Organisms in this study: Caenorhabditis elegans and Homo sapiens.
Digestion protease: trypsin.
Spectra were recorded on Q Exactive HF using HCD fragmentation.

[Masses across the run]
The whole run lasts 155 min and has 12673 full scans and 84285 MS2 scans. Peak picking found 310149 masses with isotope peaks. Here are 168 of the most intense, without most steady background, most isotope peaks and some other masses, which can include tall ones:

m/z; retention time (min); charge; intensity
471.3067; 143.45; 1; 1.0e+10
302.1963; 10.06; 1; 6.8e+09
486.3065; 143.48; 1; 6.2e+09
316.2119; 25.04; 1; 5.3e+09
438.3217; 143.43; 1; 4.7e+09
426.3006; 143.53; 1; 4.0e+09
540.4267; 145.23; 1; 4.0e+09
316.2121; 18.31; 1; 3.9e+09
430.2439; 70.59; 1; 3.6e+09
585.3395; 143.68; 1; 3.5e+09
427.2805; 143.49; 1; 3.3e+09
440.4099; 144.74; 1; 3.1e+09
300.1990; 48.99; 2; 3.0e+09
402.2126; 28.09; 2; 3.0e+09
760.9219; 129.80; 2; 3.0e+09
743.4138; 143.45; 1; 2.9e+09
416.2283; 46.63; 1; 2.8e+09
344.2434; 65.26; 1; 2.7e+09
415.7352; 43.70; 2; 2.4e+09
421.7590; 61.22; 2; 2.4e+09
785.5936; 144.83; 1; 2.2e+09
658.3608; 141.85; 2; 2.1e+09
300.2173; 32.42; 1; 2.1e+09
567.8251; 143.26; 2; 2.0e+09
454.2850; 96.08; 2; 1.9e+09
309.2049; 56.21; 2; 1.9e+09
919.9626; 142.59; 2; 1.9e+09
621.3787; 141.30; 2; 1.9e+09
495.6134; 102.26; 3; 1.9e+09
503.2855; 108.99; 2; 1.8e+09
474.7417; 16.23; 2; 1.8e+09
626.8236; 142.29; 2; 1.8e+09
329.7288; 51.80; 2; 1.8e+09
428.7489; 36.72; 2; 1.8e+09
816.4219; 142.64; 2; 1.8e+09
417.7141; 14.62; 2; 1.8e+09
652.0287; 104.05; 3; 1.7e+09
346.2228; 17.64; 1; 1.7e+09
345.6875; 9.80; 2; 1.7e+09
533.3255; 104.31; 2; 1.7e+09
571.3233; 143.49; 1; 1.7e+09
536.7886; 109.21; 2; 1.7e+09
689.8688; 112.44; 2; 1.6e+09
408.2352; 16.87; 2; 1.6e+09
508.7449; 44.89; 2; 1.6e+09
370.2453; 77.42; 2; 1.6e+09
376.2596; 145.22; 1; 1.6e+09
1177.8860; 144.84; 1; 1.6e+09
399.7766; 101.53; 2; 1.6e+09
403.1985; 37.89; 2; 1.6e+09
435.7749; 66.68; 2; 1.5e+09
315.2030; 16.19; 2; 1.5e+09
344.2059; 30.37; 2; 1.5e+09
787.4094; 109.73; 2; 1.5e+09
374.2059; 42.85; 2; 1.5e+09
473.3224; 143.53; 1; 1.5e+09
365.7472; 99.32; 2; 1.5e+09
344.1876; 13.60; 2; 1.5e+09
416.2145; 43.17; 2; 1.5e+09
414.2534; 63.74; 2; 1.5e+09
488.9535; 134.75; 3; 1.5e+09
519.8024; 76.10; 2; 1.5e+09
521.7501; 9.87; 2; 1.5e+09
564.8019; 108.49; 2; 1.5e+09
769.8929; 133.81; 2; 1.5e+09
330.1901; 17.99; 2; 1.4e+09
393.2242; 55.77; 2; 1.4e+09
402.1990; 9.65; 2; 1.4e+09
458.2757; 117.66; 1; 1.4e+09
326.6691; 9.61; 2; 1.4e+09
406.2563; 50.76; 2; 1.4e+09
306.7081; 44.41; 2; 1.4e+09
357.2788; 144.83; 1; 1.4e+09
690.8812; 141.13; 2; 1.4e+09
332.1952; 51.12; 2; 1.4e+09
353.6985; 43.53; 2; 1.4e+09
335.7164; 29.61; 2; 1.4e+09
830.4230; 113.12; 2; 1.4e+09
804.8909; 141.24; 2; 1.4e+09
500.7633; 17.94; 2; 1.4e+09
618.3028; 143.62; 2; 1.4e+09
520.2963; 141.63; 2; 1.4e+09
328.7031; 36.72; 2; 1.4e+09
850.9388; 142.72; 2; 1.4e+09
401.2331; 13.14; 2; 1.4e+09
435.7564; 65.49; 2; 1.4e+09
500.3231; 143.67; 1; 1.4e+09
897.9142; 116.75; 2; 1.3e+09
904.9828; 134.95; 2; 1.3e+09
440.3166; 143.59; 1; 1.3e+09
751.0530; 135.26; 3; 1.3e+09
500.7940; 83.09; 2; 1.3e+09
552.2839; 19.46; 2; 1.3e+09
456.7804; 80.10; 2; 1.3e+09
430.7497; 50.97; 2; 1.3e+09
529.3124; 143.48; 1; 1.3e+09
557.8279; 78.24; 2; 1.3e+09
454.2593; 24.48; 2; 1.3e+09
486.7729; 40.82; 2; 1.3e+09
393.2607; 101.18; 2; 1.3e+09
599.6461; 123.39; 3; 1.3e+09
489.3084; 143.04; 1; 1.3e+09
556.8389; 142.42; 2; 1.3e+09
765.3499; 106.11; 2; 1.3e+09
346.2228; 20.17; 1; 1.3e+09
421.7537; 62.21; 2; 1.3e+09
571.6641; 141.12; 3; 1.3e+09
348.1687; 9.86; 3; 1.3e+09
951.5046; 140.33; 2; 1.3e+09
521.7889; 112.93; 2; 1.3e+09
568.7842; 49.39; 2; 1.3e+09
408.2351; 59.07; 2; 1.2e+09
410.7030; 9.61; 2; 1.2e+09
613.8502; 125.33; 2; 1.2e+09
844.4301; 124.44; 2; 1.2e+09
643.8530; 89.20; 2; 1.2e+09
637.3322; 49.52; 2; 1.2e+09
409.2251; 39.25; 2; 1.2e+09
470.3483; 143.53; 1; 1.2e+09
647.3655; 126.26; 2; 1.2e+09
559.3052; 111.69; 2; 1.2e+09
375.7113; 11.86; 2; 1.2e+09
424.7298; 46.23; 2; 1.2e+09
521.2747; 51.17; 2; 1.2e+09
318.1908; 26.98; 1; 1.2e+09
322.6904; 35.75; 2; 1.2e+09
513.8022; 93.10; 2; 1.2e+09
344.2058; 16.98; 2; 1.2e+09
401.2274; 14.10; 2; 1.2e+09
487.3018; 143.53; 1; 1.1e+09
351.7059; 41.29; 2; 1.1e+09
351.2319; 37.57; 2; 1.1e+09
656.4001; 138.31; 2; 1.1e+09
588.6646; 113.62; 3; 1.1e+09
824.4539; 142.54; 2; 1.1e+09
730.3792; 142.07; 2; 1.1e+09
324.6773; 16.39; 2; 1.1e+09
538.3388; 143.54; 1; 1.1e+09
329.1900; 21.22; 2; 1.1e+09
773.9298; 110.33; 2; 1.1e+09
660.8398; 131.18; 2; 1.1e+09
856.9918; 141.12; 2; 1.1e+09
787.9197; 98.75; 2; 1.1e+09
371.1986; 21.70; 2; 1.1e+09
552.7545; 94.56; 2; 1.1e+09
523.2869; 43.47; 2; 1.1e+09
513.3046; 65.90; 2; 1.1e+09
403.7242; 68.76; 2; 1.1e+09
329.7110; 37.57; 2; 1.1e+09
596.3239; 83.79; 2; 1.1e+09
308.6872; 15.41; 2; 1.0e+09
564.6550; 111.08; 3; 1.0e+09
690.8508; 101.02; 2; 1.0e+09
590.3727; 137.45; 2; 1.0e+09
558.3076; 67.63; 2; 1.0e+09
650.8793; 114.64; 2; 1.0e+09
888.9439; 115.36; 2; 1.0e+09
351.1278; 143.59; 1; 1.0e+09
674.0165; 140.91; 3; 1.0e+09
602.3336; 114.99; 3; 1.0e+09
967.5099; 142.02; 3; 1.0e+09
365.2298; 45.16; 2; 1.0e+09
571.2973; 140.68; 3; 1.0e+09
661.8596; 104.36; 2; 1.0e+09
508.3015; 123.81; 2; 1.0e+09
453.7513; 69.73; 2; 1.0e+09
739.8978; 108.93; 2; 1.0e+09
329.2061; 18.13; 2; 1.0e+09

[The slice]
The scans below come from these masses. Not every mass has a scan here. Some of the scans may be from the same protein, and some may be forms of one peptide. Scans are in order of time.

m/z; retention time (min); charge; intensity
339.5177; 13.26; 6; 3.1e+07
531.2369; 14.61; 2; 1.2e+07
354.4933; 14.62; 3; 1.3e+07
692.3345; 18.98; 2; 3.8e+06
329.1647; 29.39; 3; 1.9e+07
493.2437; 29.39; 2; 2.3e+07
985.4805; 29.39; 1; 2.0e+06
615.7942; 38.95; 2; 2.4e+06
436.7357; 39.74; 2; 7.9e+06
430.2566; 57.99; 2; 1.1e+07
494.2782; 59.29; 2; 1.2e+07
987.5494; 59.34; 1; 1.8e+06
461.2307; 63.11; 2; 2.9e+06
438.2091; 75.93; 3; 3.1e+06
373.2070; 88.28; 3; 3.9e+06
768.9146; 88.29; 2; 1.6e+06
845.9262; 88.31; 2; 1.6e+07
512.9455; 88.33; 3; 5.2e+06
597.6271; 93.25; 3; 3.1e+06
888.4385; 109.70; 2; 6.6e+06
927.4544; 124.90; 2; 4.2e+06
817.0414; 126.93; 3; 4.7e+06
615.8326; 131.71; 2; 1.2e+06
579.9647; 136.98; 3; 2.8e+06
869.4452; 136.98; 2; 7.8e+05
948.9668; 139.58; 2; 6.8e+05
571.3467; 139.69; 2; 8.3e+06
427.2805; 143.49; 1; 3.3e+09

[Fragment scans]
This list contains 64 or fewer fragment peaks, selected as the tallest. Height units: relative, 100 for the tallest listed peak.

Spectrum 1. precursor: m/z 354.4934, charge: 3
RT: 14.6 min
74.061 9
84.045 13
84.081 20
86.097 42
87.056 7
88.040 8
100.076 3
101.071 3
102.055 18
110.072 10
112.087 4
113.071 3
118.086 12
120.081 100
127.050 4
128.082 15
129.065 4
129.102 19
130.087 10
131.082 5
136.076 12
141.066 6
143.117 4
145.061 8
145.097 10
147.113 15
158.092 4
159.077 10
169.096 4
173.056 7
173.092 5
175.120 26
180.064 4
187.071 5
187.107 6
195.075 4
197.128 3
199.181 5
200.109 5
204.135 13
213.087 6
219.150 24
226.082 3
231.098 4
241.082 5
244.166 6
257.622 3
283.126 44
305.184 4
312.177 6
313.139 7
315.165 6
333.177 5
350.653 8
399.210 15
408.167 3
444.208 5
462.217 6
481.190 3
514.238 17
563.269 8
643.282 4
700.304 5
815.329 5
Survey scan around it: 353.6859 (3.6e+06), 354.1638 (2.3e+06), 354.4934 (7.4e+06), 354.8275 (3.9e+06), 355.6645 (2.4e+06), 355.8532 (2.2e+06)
Annotated peaks:
m/z 84.045: Imm-E-H2O
m/z 88.040: Imm-D
m/z 102.055: Imm-E
m/z 110.072: Imm-H
m/z 112.087: Imm-R-NH3
m/z 120.081: Imm-F
m/z 158.092: y1-NH3+
m/z 175.120: y1+
m/z 200.109: y3++
m/z 219.150: a2+
m/z 257.622: y4++
m/z 312.177: y2+
m/z 313.139: y5-H2O++
m/z 350.653: y6++
m/z 399.210: y3+
m/z 408.167: y7++
m/z 514.238: y4+
m/z 643.282: y5+
m/z 700.304: y6+
m/z 815.329: y7+
Candidate: FVDGEDSHR (very strong, 99%)
From: Dihydroorotate dehydrogenase (quinone), mitochondrial (dhod-1, O01815)

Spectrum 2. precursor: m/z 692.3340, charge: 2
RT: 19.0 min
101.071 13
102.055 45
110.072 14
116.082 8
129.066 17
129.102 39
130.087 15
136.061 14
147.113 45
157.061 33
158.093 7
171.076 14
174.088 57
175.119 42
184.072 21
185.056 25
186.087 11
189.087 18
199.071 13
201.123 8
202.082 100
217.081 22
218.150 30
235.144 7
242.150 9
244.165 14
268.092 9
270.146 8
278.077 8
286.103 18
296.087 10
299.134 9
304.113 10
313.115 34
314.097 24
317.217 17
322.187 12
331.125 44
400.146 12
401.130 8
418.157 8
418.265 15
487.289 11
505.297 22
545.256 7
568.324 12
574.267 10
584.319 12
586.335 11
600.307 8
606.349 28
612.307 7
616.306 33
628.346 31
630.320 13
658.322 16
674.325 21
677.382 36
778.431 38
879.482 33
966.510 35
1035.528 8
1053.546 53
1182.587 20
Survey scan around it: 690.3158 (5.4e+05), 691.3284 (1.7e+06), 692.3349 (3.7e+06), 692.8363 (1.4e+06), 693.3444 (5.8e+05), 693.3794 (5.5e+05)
Annotated peaks:
m/z 102.055: Imm-E
m/z 129.102: y1-H2O+
m/z 130.087: y1-NH3+
m/z 147.113: y1+
m/z 171.076: int(ST-H2O)
m/z 174.088: a2+
m/z 184.072: b2-H2O+
m/z 185.056: b2-NH3+
m/z 189.087: int(ST)
m/z 199.071: int(SE-H2O)
m/z 201.123: y2-NH3+
m/z 202.082: b2+
m/z 217.081: int(SE)
m/z 218.150: y2+
m/z 286.103: int(SES-H2O)
m/z 304.113: int(SES)
m/z 313.115: b3-H2O+
m/z 314.097: b3-NH3+
m/z 317.217: y3+
m/z 331.125: b3+
m/z 400.146: b4-H2O+
m/z 401.130: b4-NH3+
m/z 418.157: b4+
m/z 418.265: y4+
m/z 487.289: y5-H2O+
m/z 505.297: y5+
m/z 606.349: y6+
m/z 677.382: y7+
m/z 778.431: y8+
m/z 879.482: y9+
m/z 966.510: y10+
m/z 1035.528: y11-H2O+
m/z 1053.546: y11+
m/z 1182.587: y12+
Candidate: NSESSTTATSTVAK (very strong, 99%)
From: Fanconi anemia group I protein (CELE_D2030.3, P90790)

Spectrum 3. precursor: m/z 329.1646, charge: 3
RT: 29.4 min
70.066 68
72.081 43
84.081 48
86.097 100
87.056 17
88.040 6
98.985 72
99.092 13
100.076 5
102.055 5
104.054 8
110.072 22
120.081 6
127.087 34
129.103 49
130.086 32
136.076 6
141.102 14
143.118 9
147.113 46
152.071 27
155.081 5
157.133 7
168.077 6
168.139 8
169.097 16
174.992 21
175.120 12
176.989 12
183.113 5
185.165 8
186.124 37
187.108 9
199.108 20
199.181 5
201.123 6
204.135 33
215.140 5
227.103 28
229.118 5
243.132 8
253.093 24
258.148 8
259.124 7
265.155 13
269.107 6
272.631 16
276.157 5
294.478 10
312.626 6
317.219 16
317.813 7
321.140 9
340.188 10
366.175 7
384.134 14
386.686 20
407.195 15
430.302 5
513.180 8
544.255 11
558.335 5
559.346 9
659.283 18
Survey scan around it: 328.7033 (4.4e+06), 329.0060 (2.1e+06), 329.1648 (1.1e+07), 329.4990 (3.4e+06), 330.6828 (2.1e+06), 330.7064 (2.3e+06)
Annotated peaks:
m/z 72.081: Imm-V
m/z 84.081: Imm-K-NH3
m/z 86.097: Imm-L/I
m/z 87.056: a1+
m/z 88.040: Imm-D
m/z 102.055: Imm-E
m/z 104.054: Imm-M
m/z 110.072: Imm-H
m/z 129.103: y1-H2O+
m/z 130.086: y1-NH3+
m/z 147.113: y1+
m/z 186.124: a2+
m/z 258.148: y2-H2O+
m/z 272.631: y4++
m/z 276.157: y2+
m/z 321.140: y5-H2O++
m/z 366.175: int(IDH)
m/z 384.134: int(DHM)
m/z 386.686: y6++
m/z 407.195: y3+
m/z 513.180: int(DHME)
m/z 544.255: y4+
m/z 659.283: y5+
Candidate: NVIDHMEK (very strong, 99%)
From: Translationally-controlled tumor protein homolog (tct-1, Q93573)

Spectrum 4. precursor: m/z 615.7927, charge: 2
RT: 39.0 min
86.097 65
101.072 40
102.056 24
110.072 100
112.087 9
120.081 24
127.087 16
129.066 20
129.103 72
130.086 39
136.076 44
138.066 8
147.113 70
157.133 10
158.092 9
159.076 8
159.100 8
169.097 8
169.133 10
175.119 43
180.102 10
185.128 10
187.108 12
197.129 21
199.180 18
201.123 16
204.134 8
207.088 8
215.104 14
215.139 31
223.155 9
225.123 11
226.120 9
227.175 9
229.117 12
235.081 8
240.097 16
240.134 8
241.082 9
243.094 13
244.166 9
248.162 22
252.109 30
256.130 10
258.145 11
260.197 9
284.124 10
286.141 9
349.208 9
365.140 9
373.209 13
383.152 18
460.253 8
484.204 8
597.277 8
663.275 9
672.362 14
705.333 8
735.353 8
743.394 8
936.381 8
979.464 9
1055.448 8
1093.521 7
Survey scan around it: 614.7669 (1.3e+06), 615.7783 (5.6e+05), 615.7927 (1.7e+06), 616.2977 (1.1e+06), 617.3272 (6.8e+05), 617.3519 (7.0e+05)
Annotated peaks:
m/z 86.097: Imm-L/I
m/z 110.072: Imm-H
m/z 129.103: y1-H2O+
m/z 130.086: y1-NH3+
m/z 147.113: y1+
m/z 235.081: b2-NH3+
m/z 248.162: y2+
m/z 252.109: b2+
m/z 286.141: int(IGD)
m/z 349.208: y3+
m/z 365.140: b3-H2O+
m/z 383.152: b3+
m/z 735.353: y7+
m/z 979.464: y9+
m/z 1093.521: y10+
Candidate: HNMIGDVDTTK (very strong, 99%)
From: Lipase_3 domain-containing protein (CELE_W06B4.1, Q23196)

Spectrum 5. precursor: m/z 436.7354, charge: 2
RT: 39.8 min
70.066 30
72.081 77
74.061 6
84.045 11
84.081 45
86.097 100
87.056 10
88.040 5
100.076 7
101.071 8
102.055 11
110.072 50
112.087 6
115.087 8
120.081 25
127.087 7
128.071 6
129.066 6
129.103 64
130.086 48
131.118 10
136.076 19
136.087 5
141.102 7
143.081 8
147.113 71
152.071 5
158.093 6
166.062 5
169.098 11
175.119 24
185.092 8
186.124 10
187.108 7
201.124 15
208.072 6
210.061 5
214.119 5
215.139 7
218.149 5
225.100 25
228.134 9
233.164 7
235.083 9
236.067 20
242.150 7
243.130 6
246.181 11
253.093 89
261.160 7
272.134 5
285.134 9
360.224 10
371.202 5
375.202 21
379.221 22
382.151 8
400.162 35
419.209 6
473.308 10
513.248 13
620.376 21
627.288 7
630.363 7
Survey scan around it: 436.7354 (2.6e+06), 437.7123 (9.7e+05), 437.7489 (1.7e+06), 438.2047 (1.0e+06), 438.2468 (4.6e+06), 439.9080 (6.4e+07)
Annotated peaks:
m/z 72.081: Imm-V
m/z 84.081: Imm-K-NH3
m/z 86.097: Imm-L/I
m/z 87.056: Imm-N
m/z 88.040: a1+
m/z 110.072: Imm-H
m/z 120.081: Imm-F
m/z 129.103: y1-H2O+
m/z 130.086: y1-NH3+
m/z 147.113: y1+
m/z 186.124: int(NV-CO)
m/z 214.119: int(NV)
m/z 225.100: a2+
m/z 228.134: int(IN)
m/z 233.164: int(FI-CO)
m/z 235.083: b2-H2O+
m/z 246.181: y2+
m/z 253.093: b2+
m/z 261.160: int(FI)
m/z 285.134: int(HF)
m/z 360.224: y3+
m/z 375.202: int(FIN)
m/z 379.221: y6++
m/z 382.151: b3-H2O+
m/z 400.162: b3+
m/z 473.308: y4+
m/z 513.248: b4+
m/z 620.376: y5+
m/z 627.288: b5+
Candidate: DHFINVK (very strong, 99%)
From: SCP domain-containing protein (CELE_Y105C5B.17, Q9NAM4)

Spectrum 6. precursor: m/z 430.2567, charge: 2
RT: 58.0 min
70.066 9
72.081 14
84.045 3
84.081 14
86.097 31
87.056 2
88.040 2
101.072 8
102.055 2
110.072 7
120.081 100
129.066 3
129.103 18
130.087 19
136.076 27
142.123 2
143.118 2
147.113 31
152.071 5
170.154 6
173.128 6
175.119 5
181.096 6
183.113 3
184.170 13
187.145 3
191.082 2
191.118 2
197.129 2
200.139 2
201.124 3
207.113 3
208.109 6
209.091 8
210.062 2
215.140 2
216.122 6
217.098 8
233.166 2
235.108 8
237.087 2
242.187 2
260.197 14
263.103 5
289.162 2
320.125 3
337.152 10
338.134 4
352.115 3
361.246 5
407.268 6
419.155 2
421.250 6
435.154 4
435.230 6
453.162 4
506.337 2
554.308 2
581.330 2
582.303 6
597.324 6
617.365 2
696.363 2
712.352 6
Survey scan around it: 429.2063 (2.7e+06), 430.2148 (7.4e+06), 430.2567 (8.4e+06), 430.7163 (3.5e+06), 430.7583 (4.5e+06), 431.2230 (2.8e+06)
Annotated peaks:
m/z 70.066: Imm-P
m/z 72.081: Imm-V
m/z 84.045: Imm-Q-NH3
m/z 84.081: Imm-K-NH3
m/z 86.097: Imm-L/I
m/z 101.072: a1+
m/z 120.081: Imm-F
m/z 129.103: y1-H2O+
m/z 130.087: y1-NH3+
m/z 147.113: y1+
m/z 208.109: b2-H2O+
m/z 209.091: b2-NH3+
m/z 242.187: y2-H2O+
m/z 260.197: y2+
m/z 337.152: b3-NH3+
m/z 407.268: y3+
m/z 421.250: precursor-H2O++
m/z 435.230: b4-H2O+
m/z 506.337: y4+
m/z 582.303: b5-H2O+
m/z 617.365: y5-NH3+
m/z 696.363: b6-NH3+
Candidate: QPQVFLK (moderate, 75%); alternatively other (very weak, 25%)
From: Dihydroorotate dehydrogenase (quinone), mitochondrial (dhod-1, O01815), if the peptide is right

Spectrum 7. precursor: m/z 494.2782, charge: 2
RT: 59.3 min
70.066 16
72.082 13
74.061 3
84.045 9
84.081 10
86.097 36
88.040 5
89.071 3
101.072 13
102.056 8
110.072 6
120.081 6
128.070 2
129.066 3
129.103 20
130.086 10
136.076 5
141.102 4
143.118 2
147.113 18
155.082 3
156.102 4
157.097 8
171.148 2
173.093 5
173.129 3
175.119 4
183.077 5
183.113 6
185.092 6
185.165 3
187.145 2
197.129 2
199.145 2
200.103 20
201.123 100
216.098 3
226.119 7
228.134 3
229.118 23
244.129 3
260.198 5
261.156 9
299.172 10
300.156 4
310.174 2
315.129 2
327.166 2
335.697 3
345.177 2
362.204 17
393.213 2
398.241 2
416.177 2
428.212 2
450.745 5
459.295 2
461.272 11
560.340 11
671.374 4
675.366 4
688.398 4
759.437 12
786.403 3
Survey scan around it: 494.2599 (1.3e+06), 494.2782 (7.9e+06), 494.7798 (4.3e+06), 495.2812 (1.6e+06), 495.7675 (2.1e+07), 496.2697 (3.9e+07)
Annotated peaks:
m/z 72.082: Imm-V
m/z 74.061: Imm-T
m/z 84.045: Imm-Q-NH3
m/z 84.081: Imm-K-NH3
m/z 86.097: Imm-L/I
m/z 88.040: a1+
m/z 101.072: Imm-Q
m/z 129.103: y1-H2O+
m/z 130.086: y1-NH3+
m/z 147.113: y1+
m/z 171.148: int(VV-CO)
m/z 199.145: int(VV)
m/z 200.103: int(AQ)
m/z 201.123: a2+
m/z 216.098: int(TN)
m/z 228.134: int(QV)
m/z 229.118: b2+
m/z 244.129: y2-NH3+
m/z 261.156: y2+
m/z 299.172: int(AQV)
m/z 300.156: b3+
m/z 335.697: y6-H2O++
m/z 345.177: y3-NH3+
m/z 362.204: y3+
m/z 398.241: int(AQVV)
m/z 428.212: b4+
m/z 461.272: y4+
m/z 560.340: y5+
m/z 671.374: y6-NH3+
m/z 688.398: y6+
m/z 759.437: y7+
Candidate: DIAQVVTNK (very strong, 99%)
From: Dihydroorotate dehydrogenase (quinone), mitochondrial (dhod-1, O01815)

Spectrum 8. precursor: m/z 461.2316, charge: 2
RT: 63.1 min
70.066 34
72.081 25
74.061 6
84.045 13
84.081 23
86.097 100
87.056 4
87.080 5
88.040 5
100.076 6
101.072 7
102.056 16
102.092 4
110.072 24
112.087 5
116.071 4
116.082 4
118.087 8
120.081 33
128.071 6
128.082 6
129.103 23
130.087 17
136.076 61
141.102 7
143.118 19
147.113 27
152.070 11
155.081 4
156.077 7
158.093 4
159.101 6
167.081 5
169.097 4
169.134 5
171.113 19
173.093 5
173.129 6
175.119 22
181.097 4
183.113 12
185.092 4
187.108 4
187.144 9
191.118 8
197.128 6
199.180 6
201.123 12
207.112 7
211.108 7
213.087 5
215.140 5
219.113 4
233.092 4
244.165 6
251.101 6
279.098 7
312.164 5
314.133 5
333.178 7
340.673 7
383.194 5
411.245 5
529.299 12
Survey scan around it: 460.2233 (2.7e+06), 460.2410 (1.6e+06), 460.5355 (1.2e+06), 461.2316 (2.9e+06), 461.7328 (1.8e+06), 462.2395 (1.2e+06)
Annotated peaks: -
Candidate: unidentified

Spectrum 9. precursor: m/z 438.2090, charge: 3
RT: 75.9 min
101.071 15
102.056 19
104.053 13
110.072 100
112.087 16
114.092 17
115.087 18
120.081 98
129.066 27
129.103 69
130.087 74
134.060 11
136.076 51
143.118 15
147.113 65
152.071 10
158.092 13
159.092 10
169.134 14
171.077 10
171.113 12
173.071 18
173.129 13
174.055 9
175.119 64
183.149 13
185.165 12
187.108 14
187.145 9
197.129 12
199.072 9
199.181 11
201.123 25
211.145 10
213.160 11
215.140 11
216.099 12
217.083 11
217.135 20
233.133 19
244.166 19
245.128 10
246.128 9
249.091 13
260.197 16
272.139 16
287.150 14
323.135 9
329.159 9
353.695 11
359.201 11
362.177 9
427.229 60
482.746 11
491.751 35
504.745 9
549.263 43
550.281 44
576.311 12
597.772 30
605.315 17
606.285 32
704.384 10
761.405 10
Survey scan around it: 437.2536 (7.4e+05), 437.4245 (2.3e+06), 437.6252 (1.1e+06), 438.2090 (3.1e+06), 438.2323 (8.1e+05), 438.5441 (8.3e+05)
Annotated peaks:
m/z 102.056: Imm-E
m/z 104.053: Imm-M
m/z 112.087: Imm-R-NH3
m/z 120.081: Imm-F
m/z 158.092: y1-NH3+
m/z 175.119: y1+
m/z 199.072: b2-NH3+
m/z 216.099: b2+
m/z 353.695: y5++
m/z 427.229: y6++
m/z 482.746: y7-H2O++
m/z 491.751: y7++
m/z 549.263: y8++
m/z 550.281: y4+
m/z 597.772: y9-NH3++
m/z 606.285: y9++
Candidate: TNDEFRPFMR (very strong, 99%)
From: Protein RER1 homolog (rer-1, P52879)

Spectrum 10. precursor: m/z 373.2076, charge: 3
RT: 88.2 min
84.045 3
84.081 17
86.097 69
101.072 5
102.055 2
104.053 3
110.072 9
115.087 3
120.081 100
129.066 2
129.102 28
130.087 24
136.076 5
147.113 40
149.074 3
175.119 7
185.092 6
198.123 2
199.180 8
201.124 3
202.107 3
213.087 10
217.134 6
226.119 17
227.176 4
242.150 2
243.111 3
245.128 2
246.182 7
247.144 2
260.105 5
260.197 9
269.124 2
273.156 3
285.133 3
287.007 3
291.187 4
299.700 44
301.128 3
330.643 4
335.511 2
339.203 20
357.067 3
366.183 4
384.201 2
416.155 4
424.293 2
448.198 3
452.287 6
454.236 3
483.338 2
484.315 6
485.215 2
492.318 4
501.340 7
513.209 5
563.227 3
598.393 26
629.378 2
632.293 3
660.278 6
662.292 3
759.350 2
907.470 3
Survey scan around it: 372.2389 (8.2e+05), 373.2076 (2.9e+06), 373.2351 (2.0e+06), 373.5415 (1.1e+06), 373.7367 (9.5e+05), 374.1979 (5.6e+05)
Annotated peaks:
m/z 84.081: Imm-K-NH3
m/z 86.097: Imm-L/I
m/z 110.072: Imm-H
m/z 120.081: Imm-F
m/z 129.102: y1-H2O+
m/z 130.087: y1-NH3+
m/z 136.076: Imm-Y
m/z 147.113: y1+
m/z 185.092: int(PD-CO)
m/z 213.087: int(PD)
m/z 246.182: y2+
m/z 247.144: int(FV)
m/z 285.133: int(HF)
m/z 301.128: int(YH)
m/z 335.511: y8+++
m/z 384.201: int(HFV)
m/z 416.155: int(DYH)
m/z 448.198: int(YHF)
m/z 454.236: y7++
m/z 492.318: y4+
m/z 513.209: int(PDYH)
m/z 563.227: int(DYHF)
m/z 629.378: y5+
m/z 660.278: int(PDYHF)
m/z 759.350: int(PDYHFV)
m/z 907.470: y7+
Candidate: LPDYHFVVK (very strong, 99%)
From: Putative UDP-glucuronosyltransferase ugt-50 (ugt-50, Q22295)

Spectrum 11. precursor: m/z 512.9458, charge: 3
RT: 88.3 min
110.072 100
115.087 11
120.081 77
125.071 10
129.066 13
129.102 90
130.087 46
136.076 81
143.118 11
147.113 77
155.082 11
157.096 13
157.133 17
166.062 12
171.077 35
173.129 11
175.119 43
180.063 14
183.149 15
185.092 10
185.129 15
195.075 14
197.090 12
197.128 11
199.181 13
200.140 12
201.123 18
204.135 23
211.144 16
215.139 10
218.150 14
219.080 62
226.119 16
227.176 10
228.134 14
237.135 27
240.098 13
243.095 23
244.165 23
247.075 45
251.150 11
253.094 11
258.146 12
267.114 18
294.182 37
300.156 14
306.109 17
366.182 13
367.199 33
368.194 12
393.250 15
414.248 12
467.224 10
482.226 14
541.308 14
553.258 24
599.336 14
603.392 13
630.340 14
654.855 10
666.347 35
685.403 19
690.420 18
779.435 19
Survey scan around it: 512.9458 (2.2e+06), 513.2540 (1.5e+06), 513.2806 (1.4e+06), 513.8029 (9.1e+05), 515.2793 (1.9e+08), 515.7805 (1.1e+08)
Annotated peaks:
m/z 110.072: Imm-H
m/z 120.081: Imm-F
m/z 129.102: y1-H2O+
m/z 130.087: y1-NH3+
m/z 147.113: y1+
m/z 195.075: b2-NH3+
m/z 197.128: y3++
m/z 294.182: y2+
m/z 300.156: int(GEL)
m/z 393.250: y3+
m/z 414.248: y7++
m/z 467.224: int(ELHS)
m/z 599.336: y11++
m/z 603.392: y5+
m/z 654.855: y12-NH3++
m/z 690.420: y6+
Candidate: NPQAGELHSPIVFK (very strong, 99%)
From: Fanconi anemia group I protein (CELE_D2030.3, P90790)

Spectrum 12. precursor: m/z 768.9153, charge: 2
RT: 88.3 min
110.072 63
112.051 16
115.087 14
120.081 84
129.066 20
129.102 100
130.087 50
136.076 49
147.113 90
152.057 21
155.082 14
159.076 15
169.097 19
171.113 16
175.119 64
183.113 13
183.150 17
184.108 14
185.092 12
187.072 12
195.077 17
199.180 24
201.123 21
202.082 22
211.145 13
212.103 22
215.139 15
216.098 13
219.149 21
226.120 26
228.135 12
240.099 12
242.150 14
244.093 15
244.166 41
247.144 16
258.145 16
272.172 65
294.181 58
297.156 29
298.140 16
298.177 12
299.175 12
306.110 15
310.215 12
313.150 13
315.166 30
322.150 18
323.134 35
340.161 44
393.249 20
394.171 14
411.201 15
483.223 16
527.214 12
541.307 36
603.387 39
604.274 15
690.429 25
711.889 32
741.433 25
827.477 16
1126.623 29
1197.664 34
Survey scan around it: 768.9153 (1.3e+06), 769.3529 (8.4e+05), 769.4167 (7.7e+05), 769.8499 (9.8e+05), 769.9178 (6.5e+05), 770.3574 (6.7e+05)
Same neutral mass as scan 11, in a different charge state and at about the same time. Shared peaks include scan 11's y1+, y2+, y3+ and y5+.
Annotated peaks:
m/z 110.072: Imm-H
m/z 120.081: Imm-F
m/z 129.066: int(AG)
m/z 129.102: y1-H2O+
m/z 130.087: y1-NH3+
m/z 147.113: y1+
m/z 159.076: int(GE-CO)
m/z 183.150: int(PI-CO)
m/z 184.108: a2+
m/z 185.092: int(SP)
m/z 187.072: int(GE)
m/z 195.077: b2-NH3+
m/z 211.145: int(PI)
m/z 212.103: b2+
m/z 219.149: int(VF-CO)
m/z 226.120: int(PQ)
m/z 247.144: int(VF)
m/z 294.181: y2+
m/z 297.156: int(PQA)
m/z 298.177: int(SPI)
m/z 310.215: int(PIV)
m/z 322.150: b3-H2O+
m/z 323.134: b3-NH3+
m/z 340.161: b3+
m/z 393.249: y3+
m/z 394.171: b4-NH3+
m/z 411.201: b4+
m/z 483.223: int(PQAGE)
m/z 603.387: y5+
m/z 711.889: y13++
m/z 827.477: y7+
m/z 1126.623: y10+
m/z 1197.664: y11+
Candidate: NPQAGELHSPIVFK (very strong, 99%)
From: Fanconi anemia group I protein (CELE_D2030.3, P90790)

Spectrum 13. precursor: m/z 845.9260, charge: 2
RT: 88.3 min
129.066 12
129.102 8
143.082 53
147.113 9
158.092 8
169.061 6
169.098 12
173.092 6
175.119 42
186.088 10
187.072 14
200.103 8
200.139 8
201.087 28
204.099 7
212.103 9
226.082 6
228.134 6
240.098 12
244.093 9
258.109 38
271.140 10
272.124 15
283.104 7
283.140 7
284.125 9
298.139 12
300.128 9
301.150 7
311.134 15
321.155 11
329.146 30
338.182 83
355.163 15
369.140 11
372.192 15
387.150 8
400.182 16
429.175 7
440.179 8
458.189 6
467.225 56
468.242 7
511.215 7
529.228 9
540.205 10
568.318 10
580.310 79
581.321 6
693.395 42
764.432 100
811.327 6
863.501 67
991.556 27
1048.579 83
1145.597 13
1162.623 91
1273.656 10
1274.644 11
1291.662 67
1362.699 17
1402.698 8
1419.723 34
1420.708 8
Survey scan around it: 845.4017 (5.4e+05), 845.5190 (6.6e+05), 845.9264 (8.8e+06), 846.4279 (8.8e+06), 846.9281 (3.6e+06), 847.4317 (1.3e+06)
Annotated peaks:
m/z 129.066: int(GA)
m/z 143.082: b2+
m/z 158.092: y1-NH3+
m/z 169.061: int(EG-H2O)
m/z 173.092: int(AE-CO)
m/z 175.119: y1+
m/z 186.088: int(GQ)
m/z 187.072: int(EG)
m/z 200.139: int(QV-CO)
m/z 201.087: int(AE)
m/z 226.082: int(EN-H2O)
m/z 228.134: int(QV)
m/z 240.098: int(AEG-H2O)
m/z 244.093: int(EN)
m/z 258.109: int(AEG)
m/z 272.124: b3+
m/z 300.128: int(NGQ)
m/z 301.150: a4+
m/z 311.134: b4-H2O+
m/z 321.155: y2-NH3+
m/z 329.146: b4+
m/z 338.182: y2+
m/z 387.150: int(EGAE)
m/z 400.182: b5+
m/z 429.175: int(ENGQ)
m/z 467.225: y3+
m/z 511.215: b6-H2O+
m/z 529.228: b6+
m/z 580.310: y4+
m/z 693.395: y5+
m/z 764.432: y6+
m/z 811.327: b9-NH3+
m/z 863.501: y7+
m/z 991.556: y8+
m/z 1048.579: y9+
m/z 1145.597: y10-NH3+
m/z 1162.623: y10+
m/z 1273.656: y11-H2O+
m/z 1274.644: y11-NH3+
m/z 1291.662: y11+
m/z 1362.699: y12+
m/z 1402.698: y13-NH3+
m/z 1419.723: y13+
Candidate: AAEGAENGQVAIIEYR (very strong, 99%)
From: Translationally-controlled tumor protein homolog (tct-1, Q93573)

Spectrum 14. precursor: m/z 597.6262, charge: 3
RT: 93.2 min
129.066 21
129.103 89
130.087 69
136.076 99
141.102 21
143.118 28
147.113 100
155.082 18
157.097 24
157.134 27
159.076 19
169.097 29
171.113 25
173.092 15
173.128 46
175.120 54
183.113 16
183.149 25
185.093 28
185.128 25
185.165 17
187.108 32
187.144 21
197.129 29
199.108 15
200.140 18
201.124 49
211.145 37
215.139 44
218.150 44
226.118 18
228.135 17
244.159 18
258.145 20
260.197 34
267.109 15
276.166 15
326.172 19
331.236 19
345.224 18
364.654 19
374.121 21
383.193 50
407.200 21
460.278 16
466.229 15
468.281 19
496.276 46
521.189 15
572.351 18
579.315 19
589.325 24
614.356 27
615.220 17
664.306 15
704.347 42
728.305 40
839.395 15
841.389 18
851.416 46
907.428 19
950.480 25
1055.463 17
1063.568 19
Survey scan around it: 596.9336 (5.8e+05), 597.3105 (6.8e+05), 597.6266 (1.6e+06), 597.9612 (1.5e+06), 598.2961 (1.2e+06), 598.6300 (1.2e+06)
Annotated peaks:
m/z 129.103: y1-H2O+
m/z 130.087: y1-NH3+
m/z 147.113: y1+
m/z 173.128: a2+
m/z 183.113: b2-H2O+
m/z 200.140: y2-H2O+
m/z 201.124: b2+
m/z 218.150: y2+
m/z 331.236: y3+
m/z 364.654: b6++
m/z 374.121: int(DEE)
m/z 460.278: y4+
m/z 521.189: int(FDEE)
m/z 589.325: y5+
m/z 664.306: b6-CH4SO+
m/z 704.347: y6+
m/z 728.305: b6+
m/z 839.395: y14++
m/z 841.389: b7+
m/z 851.416: y7+
m/z 950.480: y8+
m/z 1063.568: y9+
Candidate: ISNM[+15.9949]HELVFDEELAK (very strong, 99%)
From: SCP domain-containing protein (CELE_Y105C5B.17, Q9NAM4)

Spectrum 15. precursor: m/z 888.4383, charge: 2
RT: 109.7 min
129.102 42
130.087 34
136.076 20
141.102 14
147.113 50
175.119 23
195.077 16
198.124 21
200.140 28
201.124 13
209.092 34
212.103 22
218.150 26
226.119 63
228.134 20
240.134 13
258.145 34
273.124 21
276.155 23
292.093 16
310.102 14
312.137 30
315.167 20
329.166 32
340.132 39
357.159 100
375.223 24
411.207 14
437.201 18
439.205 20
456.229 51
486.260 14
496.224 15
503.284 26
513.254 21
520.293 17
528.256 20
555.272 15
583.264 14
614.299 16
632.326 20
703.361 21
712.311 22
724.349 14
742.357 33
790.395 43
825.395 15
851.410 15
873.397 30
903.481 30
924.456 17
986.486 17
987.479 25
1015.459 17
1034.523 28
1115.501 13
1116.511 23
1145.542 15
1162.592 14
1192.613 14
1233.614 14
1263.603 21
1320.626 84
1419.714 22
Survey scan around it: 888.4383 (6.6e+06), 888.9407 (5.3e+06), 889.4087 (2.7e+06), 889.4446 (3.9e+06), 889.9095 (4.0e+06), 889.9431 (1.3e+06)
Annotated peaks:
m/z 129.102: y1-H2O+
m/z 130.087: y1-NH3+
m/z 147.113: y1+
m/z 200.140: y2-H2O+
m/z 201.124: b2+
m/z 218.150: y2+
m/z 315.167: b3+
m/z 555.272: a5+
m/z 583.264: b5+
m/z 712.311: b6+
m/z 825.395: b7+
m/z 851.410: y7+
m/z 924.456: b8+
m/z 1192.613: y10+
Candidate: ISNMHELVFDEELAK picked at isotope +1 (strong, 85%); alternatively other (very weak, 15%)
From: SCP domain-containing protein (CELE_Y105C5B.17, Q9NAM4)

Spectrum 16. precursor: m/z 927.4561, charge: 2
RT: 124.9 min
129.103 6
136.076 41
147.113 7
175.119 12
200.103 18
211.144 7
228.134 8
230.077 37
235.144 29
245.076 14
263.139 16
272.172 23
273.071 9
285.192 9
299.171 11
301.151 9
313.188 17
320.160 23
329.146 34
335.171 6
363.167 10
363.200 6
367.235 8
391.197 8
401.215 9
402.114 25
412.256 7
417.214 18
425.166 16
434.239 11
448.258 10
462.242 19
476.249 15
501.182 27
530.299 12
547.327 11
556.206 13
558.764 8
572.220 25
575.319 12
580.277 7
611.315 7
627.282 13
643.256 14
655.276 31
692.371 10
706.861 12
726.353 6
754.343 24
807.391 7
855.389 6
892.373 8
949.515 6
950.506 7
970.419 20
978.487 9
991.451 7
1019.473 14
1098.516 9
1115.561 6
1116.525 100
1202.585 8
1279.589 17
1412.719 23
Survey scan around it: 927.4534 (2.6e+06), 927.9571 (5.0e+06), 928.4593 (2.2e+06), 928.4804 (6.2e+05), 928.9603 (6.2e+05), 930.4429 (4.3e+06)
Annotated peaks:
m/z 129.103: y1-H2O+
m/z 136.076: Imm-Y
m/z 147.113: y1+
m/z 200.103: int(GAA)
m/z 228.134: int(VGA)
m/z 235.144: a2+
m/z 263.139: b2+
m/z 299.171: int(VGAA)
m/z 313.188: int(GAAL)
m/z 320.160: b3+
m/z 363.200: a4+
m/z 391.197: b4+
m/z 425.166: int(PPDD)
m/z 547.327: a6+
m/z 556.206: int(PPDDM)
m/z 558.764: y10++
m/z 575.319: b6+
m/z 655.276: int(PPDDMV)
m/z 692.371: y6+
m/z 807.391: y7+
m/z 1019.473: y9+
m/z 1098.516: y10-H2O+
m/z 1116.525: y10+
m/z 1279.589: y11+
Candidate: YVGAALYPPDDMVVTDK (very strong, 99%)
From: NADH dehydrogenase [ubiquinone] 1 alpha subcomplex assembly factor 3 (nuaf-3, Q93931)

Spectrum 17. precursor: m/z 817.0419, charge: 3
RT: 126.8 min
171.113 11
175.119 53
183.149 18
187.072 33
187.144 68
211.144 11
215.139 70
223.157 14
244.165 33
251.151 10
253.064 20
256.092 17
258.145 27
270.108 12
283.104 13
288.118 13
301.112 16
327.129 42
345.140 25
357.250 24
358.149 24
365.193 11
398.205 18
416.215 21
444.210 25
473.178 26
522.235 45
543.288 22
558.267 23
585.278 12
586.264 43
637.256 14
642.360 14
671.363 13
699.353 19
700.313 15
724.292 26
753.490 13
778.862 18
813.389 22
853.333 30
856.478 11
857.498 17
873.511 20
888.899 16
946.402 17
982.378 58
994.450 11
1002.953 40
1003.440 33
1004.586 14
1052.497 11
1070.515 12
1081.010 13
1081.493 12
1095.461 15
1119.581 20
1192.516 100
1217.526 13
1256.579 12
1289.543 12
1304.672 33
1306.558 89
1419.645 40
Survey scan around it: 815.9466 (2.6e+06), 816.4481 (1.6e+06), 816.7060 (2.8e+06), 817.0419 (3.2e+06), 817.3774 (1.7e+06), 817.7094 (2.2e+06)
Annotated peaks:
m/z 175.119: y1+
m/z 183.149: int(PL-CO)
m/z 187.072: b2+
m/z 211.144: int(PL)
m/z 223.157: int(HI-CO)
m/z 251.151: int(HI)
m/z 258.145: int(TGV)
m/z 270.108: b3-H2O+
m/z 288.118: b3+
m/z 327.129: b4-H2O+
m/z 345.140: b4+
m/z 358.149: int(GYH)
m/z 365.193: int(HIN)
m/z 416.215: a5+
m/z 444.210: b5+
m/z 473.178: int(DGYH)
m/z 522.235: y4+
m/z 637.256: y5+
m/z 724.292: y6+
m/z 778.862: y13++
m/z 853.333: y7+
m/z 888.899: y15++
m/z 946.402: y16++
m/z 982.378: y8+
m/z 994.450: y17-NH3++
m/z 1002.953: y17++
m/z 1052.497: y18++
m/z 1081.010: y19++
m/z 1095.461: y9+
m/z 1192.516: y10+
m/z 1256.579: b12+
m/z 1289.543: y11-NH3+
m/z 1306.558: y11+
m/z 1419.645: y12+
Candidate: ADTGVLDGYHINPLEESDMTDR picked at isotope +1 (very strong, 99%)
From: NADH dehydrogenase [ubiquinone] 1 alpha subcomplex assembly factor 3 (nuaf-3, Q93931)

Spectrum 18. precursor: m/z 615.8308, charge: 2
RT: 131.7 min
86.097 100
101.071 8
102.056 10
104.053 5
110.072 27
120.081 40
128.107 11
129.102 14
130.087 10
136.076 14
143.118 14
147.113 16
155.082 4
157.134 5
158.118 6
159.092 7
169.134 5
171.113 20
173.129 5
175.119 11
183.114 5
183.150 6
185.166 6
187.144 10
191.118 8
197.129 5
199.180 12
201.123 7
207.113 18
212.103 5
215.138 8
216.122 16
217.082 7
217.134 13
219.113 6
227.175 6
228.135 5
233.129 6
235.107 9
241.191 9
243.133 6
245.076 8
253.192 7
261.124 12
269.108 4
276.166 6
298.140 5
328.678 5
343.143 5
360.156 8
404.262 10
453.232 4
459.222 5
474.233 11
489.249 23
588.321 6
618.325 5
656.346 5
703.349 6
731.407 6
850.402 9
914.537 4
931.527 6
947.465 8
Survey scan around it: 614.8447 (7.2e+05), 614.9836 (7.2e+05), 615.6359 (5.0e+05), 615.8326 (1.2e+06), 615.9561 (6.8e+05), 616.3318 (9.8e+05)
Annotated peaks:
m/z 86.097: Imm-L/I
m/z 104.053: Imm-M
m/z 120.081: Imm-F
m/z 129.102: y1-H2O+
m/z 130.087: y1-NH3+
m/z 143.118: a2+
m/z 147.113: y1+
m/z 169.134: int(VP-CO)
m/z 171.113: b2+
m/z 197.129: int(VP)
m/z 212.103: int(PN)
m/z 261.124: y2-NH3+
m/z 343.143: int(PNM)
m/z 360.156: int(PFD)
m/z 459.222: int(PFDV)
m/z 474.233: y8++
m/z 489.249: y4+
m/z 588.321: y5+
m/z 703.349: y6+
m/z 850.402: y7+
m/z 947.465: y8+
Candidate: AVIPFDVPNMK (very strong, 99%)
From: Dipeptidyl peptidase family member 2 (dpf-2, Q18253)

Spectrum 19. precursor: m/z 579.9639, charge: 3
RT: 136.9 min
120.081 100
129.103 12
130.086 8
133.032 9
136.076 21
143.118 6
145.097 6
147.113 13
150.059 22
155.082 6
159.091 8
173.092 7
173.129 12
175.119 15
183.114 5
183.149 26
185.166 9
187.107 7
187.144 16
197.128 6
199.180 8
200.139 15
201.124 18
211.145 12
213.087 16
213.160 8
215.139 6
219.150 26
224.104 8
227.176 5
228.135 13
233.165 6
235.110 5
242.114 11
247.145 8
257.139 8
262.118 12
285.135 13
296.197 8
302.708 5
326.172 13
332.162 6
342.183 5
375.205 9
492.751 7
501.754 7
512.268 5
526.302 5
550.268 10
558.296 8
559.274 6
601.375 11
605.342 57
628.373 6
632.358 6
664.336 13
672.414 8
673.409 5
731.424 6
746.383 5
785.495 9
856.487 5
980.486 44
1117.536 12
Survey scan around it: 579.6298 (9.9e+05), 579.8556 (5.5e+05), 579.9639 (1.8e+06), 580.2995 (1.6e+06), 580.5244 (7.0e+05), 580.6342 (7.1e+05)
Annotated peaks:
m/z 120.081: Imm-F
m/z 136.076: Imm-Y
m/z 175.119: y1+
m/z 219.150: a2+
m/z 247.145: b2+
m/z 375.205: int(FNI)
m/z 550.268: y9-H2O++
m/z 559.274: y9++
m/z 605.342: y5+
m/z 746.383: y12++
m/z 980.486: y8+
m/z 1117.536: y9+
Candidate: VFNIFHPYDPVAYR (strong, 90%)
From: Intracellular phospholipase A1 (ipla-1, G5EEM9)

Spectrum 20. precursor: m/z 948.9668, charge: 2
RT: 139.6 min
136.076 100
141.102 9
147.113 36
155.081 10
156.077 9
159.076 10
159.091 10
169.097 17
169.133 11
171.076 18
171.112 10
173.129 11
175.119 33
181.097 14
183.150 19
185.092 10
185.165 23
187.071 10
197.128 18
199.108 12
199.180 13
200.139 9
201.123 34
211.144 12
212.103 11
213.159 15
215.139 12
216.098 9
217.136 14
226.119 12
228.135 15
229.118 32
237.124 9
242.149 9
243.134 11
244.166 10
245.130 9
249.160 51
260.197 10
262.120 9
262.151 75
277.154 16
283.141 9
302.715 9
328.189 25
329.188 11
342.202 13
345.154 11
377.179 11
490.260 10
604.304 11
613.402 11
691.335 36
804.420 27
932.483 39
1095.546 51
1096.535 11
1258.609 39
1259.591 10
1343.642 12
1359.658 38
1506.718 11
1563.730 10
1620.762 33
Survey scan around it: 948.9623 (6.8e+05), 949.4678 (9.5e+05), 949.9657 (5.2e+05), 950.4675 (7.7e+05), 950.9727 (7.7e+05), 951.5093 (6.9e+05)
Annotated peaks:
m/z 136.076: Imm-Y
m/z 171.112: int(LG)
m/z 173.129: int(IS-CO)
m/z 175.119: y1+
m/z 200.139: int(NL-CO)
m/z 201.123: int(IS)
m/z 228.135: int(NL)
m/z 229.118: int(LD)
m/z 242.149: int(QI)
m/z 249.160: a2+
m/z 262.120: int(GGF)
m/z 262.151: y2+
m/z 277.154: b2+
m/z 377.179: y3+
m/z 490.260: y4+
m/z 604.304: y5+
m/z 691.335: y6+
m/z 804.420: y7+
m/z 932.483: y8+
m/z 1095.546: y9+
m/z 1258.609: y10+
m/z 1359.658: y11+
m/z 1506.718: y12+
m/z 1563.730: y13+
m/z 1620.762: y14+
Candidate: YLGGFTYYQISNLDSR (very strong, 99%)
From: ABC transporter domain-containing protein (pmp-1, Q18597)

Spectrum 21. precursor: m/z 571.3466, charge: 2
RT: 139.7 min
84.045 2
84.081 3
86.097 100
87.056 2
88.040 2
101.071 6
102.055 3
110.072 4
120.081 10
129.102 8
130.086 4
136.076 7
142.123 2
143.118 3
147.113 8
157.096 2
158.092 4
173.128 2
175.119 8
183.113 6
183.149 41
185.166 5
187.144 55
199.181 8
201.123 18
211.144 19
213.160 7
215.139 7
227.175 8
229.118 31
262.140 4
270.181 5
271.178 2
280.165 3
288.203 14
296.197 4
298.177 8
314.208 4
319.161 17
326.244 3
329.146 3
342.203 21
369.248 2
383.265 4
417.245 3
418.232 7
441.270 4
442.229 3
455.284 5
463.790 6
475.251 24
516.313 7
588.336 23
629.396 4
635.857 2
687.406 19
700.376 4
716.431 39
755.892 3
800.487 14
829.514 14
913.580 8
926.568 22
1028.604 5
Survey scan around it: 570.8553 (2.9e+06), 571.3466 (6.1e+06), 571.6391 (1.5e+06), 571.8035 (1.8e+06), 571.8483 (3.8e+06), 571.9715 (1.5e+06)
Annotated peaks:
m/z 84.081: Imm-K-NH3
m/z 86.097: Imm-L/I
m/z 88.040: Imm-D
m/z 129.102: y1-H2O+
m/z 130.086: y1-NH3+
m/z 147.113: y1+
m/z 157.096: int(GV)
m/z 185.166: int(LV-CO)
m/z 199.181: int(IL-CO)
m/z 201.123: a2+
m/z 213.160: int(LV)
m/z 227.175: int(IL)
m/z 229.118: b2+
m/z 262.140: y2+
m/z 270.181: int(VLG)
m/z 314.208: a3+
m/z 319.161: y3+
m/z 326.244: int(ILV)
m/z 329.146: int(GVGD)
m/z 342.203: b3+
m/z 369.248: int(VLGV)
m/z 383.265: int(LVLG)
m/z 418.232: y4+
m/z 441.270: int(DILV)
m/z 455.284: b4+
m/z 475.251: y5+
m/z 588.336: y6+
m/z 687.406: y7+
m/z 800.487: y8+
m/z 913.580: y9+
m/z 1028.604: y10+
Candidate: IDILVLGVGDK (very strong, 99%)
From: NADH dehydrogenase [ubiquinone] 1 alpha subcomplex assembly factor 3 (nuaf-3, Q93931)

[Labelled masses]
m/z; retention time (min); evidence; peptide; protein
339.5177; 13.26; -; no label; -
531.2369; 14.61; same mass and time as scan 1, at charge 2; FVDGEDSHR; dhod-1
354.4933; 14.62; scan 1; FVDGEDSHR; dhod-1
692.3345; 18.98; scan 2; NSESSTTATSTVAK; Fanconi anemia group I protein (P90790)
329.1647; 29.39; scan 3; NVIDHMEK; tct-1
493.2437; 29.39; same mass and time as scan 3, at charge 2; NVIDHMEK; tct-1
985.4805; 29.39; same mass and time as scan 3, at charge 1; NVIDHMEK; tct-1
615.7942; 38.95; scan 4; HNMIGDVDTTK; Lipase_3 domain-containing protein (Q23196)
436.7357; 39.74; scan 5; DHFINVK; SCP domain-containing protein (Q9NAM4)
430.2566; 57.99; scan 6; QPQVFLK (uncertain); dhod-1, if the peptide is right
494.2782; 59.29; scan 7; DIAQVVTNK; dhod-1
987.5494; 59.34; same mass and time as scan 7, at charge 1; DIAQVVTNK; dhod-1
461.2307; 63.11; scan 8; no label; -
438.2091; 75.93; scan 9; TNDEFRPFMR; rer-1
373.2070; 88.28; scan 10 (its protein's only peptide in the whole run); LPDYHFVVK; ugt-50 (rests on one peptide)
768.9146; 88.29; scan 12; NPQAGELHSPIVFK; Fanconi anemia group I protein (P90790)
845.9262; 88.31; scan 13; AAEGAENGQVAIIEYR; tct-1
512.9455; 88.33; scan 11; NPQAGELHSPIVFK; Fanconi anemia group I protein (P90790)
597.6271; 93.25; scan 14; ISNM[+15.9949]HELVFDEELAK; SCP domain-containing protein (Q9NAM4)
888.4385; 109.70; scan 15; ISNMHELVFDEELAK picked at isotope +1; SCP domain-containing protein (Q9NAM4)
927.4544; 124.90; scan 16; YVGAALYPPDDMVVTDK; nuaf-3
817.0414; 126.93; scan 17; ADTGVLDGYHINPLEESDMTDR picked at isotope +1; nuaf-3
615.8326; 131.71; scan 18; AVIPFDVPNMK; dpf-2
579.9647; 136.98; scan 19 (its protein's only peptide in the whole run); VFNIFHPYDPVAYR; ipla-1 (rests on one peptide)
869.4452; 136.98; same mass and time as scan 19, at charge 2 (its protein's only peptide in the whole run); VFNIFHPYDPVAYR; ipla-1 (rests on one peptide)
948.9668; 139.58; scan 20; YLGGFTYYQISNLDSR; pmp-1
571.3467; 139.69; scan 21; IDILVLGVGDK; nuaf-3
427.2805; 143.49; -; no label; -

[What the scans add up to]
- Scans 1 and 7: 2 peptides of Dihydroorotate dehydrogenase (quinone), mitochondrial (dhod-1, O01815). These scans cover residues 58-66 and 277-285 of its 411 residues. Scan 6 may belong here too.
- Scans 2, 11 and 12: 2 peptides of Fanconi anemia group I protein (CELE_D2030.3, P90790). These scans cover residues 91-104 and 464-477 of its 508 residues.
- Scans 3 and 13: 2 peptides of Translationally-controlled tumor protein homolog (tct-1, Q93573). These scans cover residues 98-105 and 144-159 of its 181 residues.
- Scans 5, 14 and 15: 2 peptides of SCP domain-containing protein (CELE_Y105C5B.17, Q9NAM4). These scans cover residues 49-63 and 74-80 of its 186 residues.
- Scans 16, 17 and 21: 3 peptides of NADH dehydrogenase [ubiquinone] 1 alpha subcomplex assembly factor 3 (nuaf-3, Q93931). These scans cover residues 33-54, 125-135 and 177-193 of its 270 residues.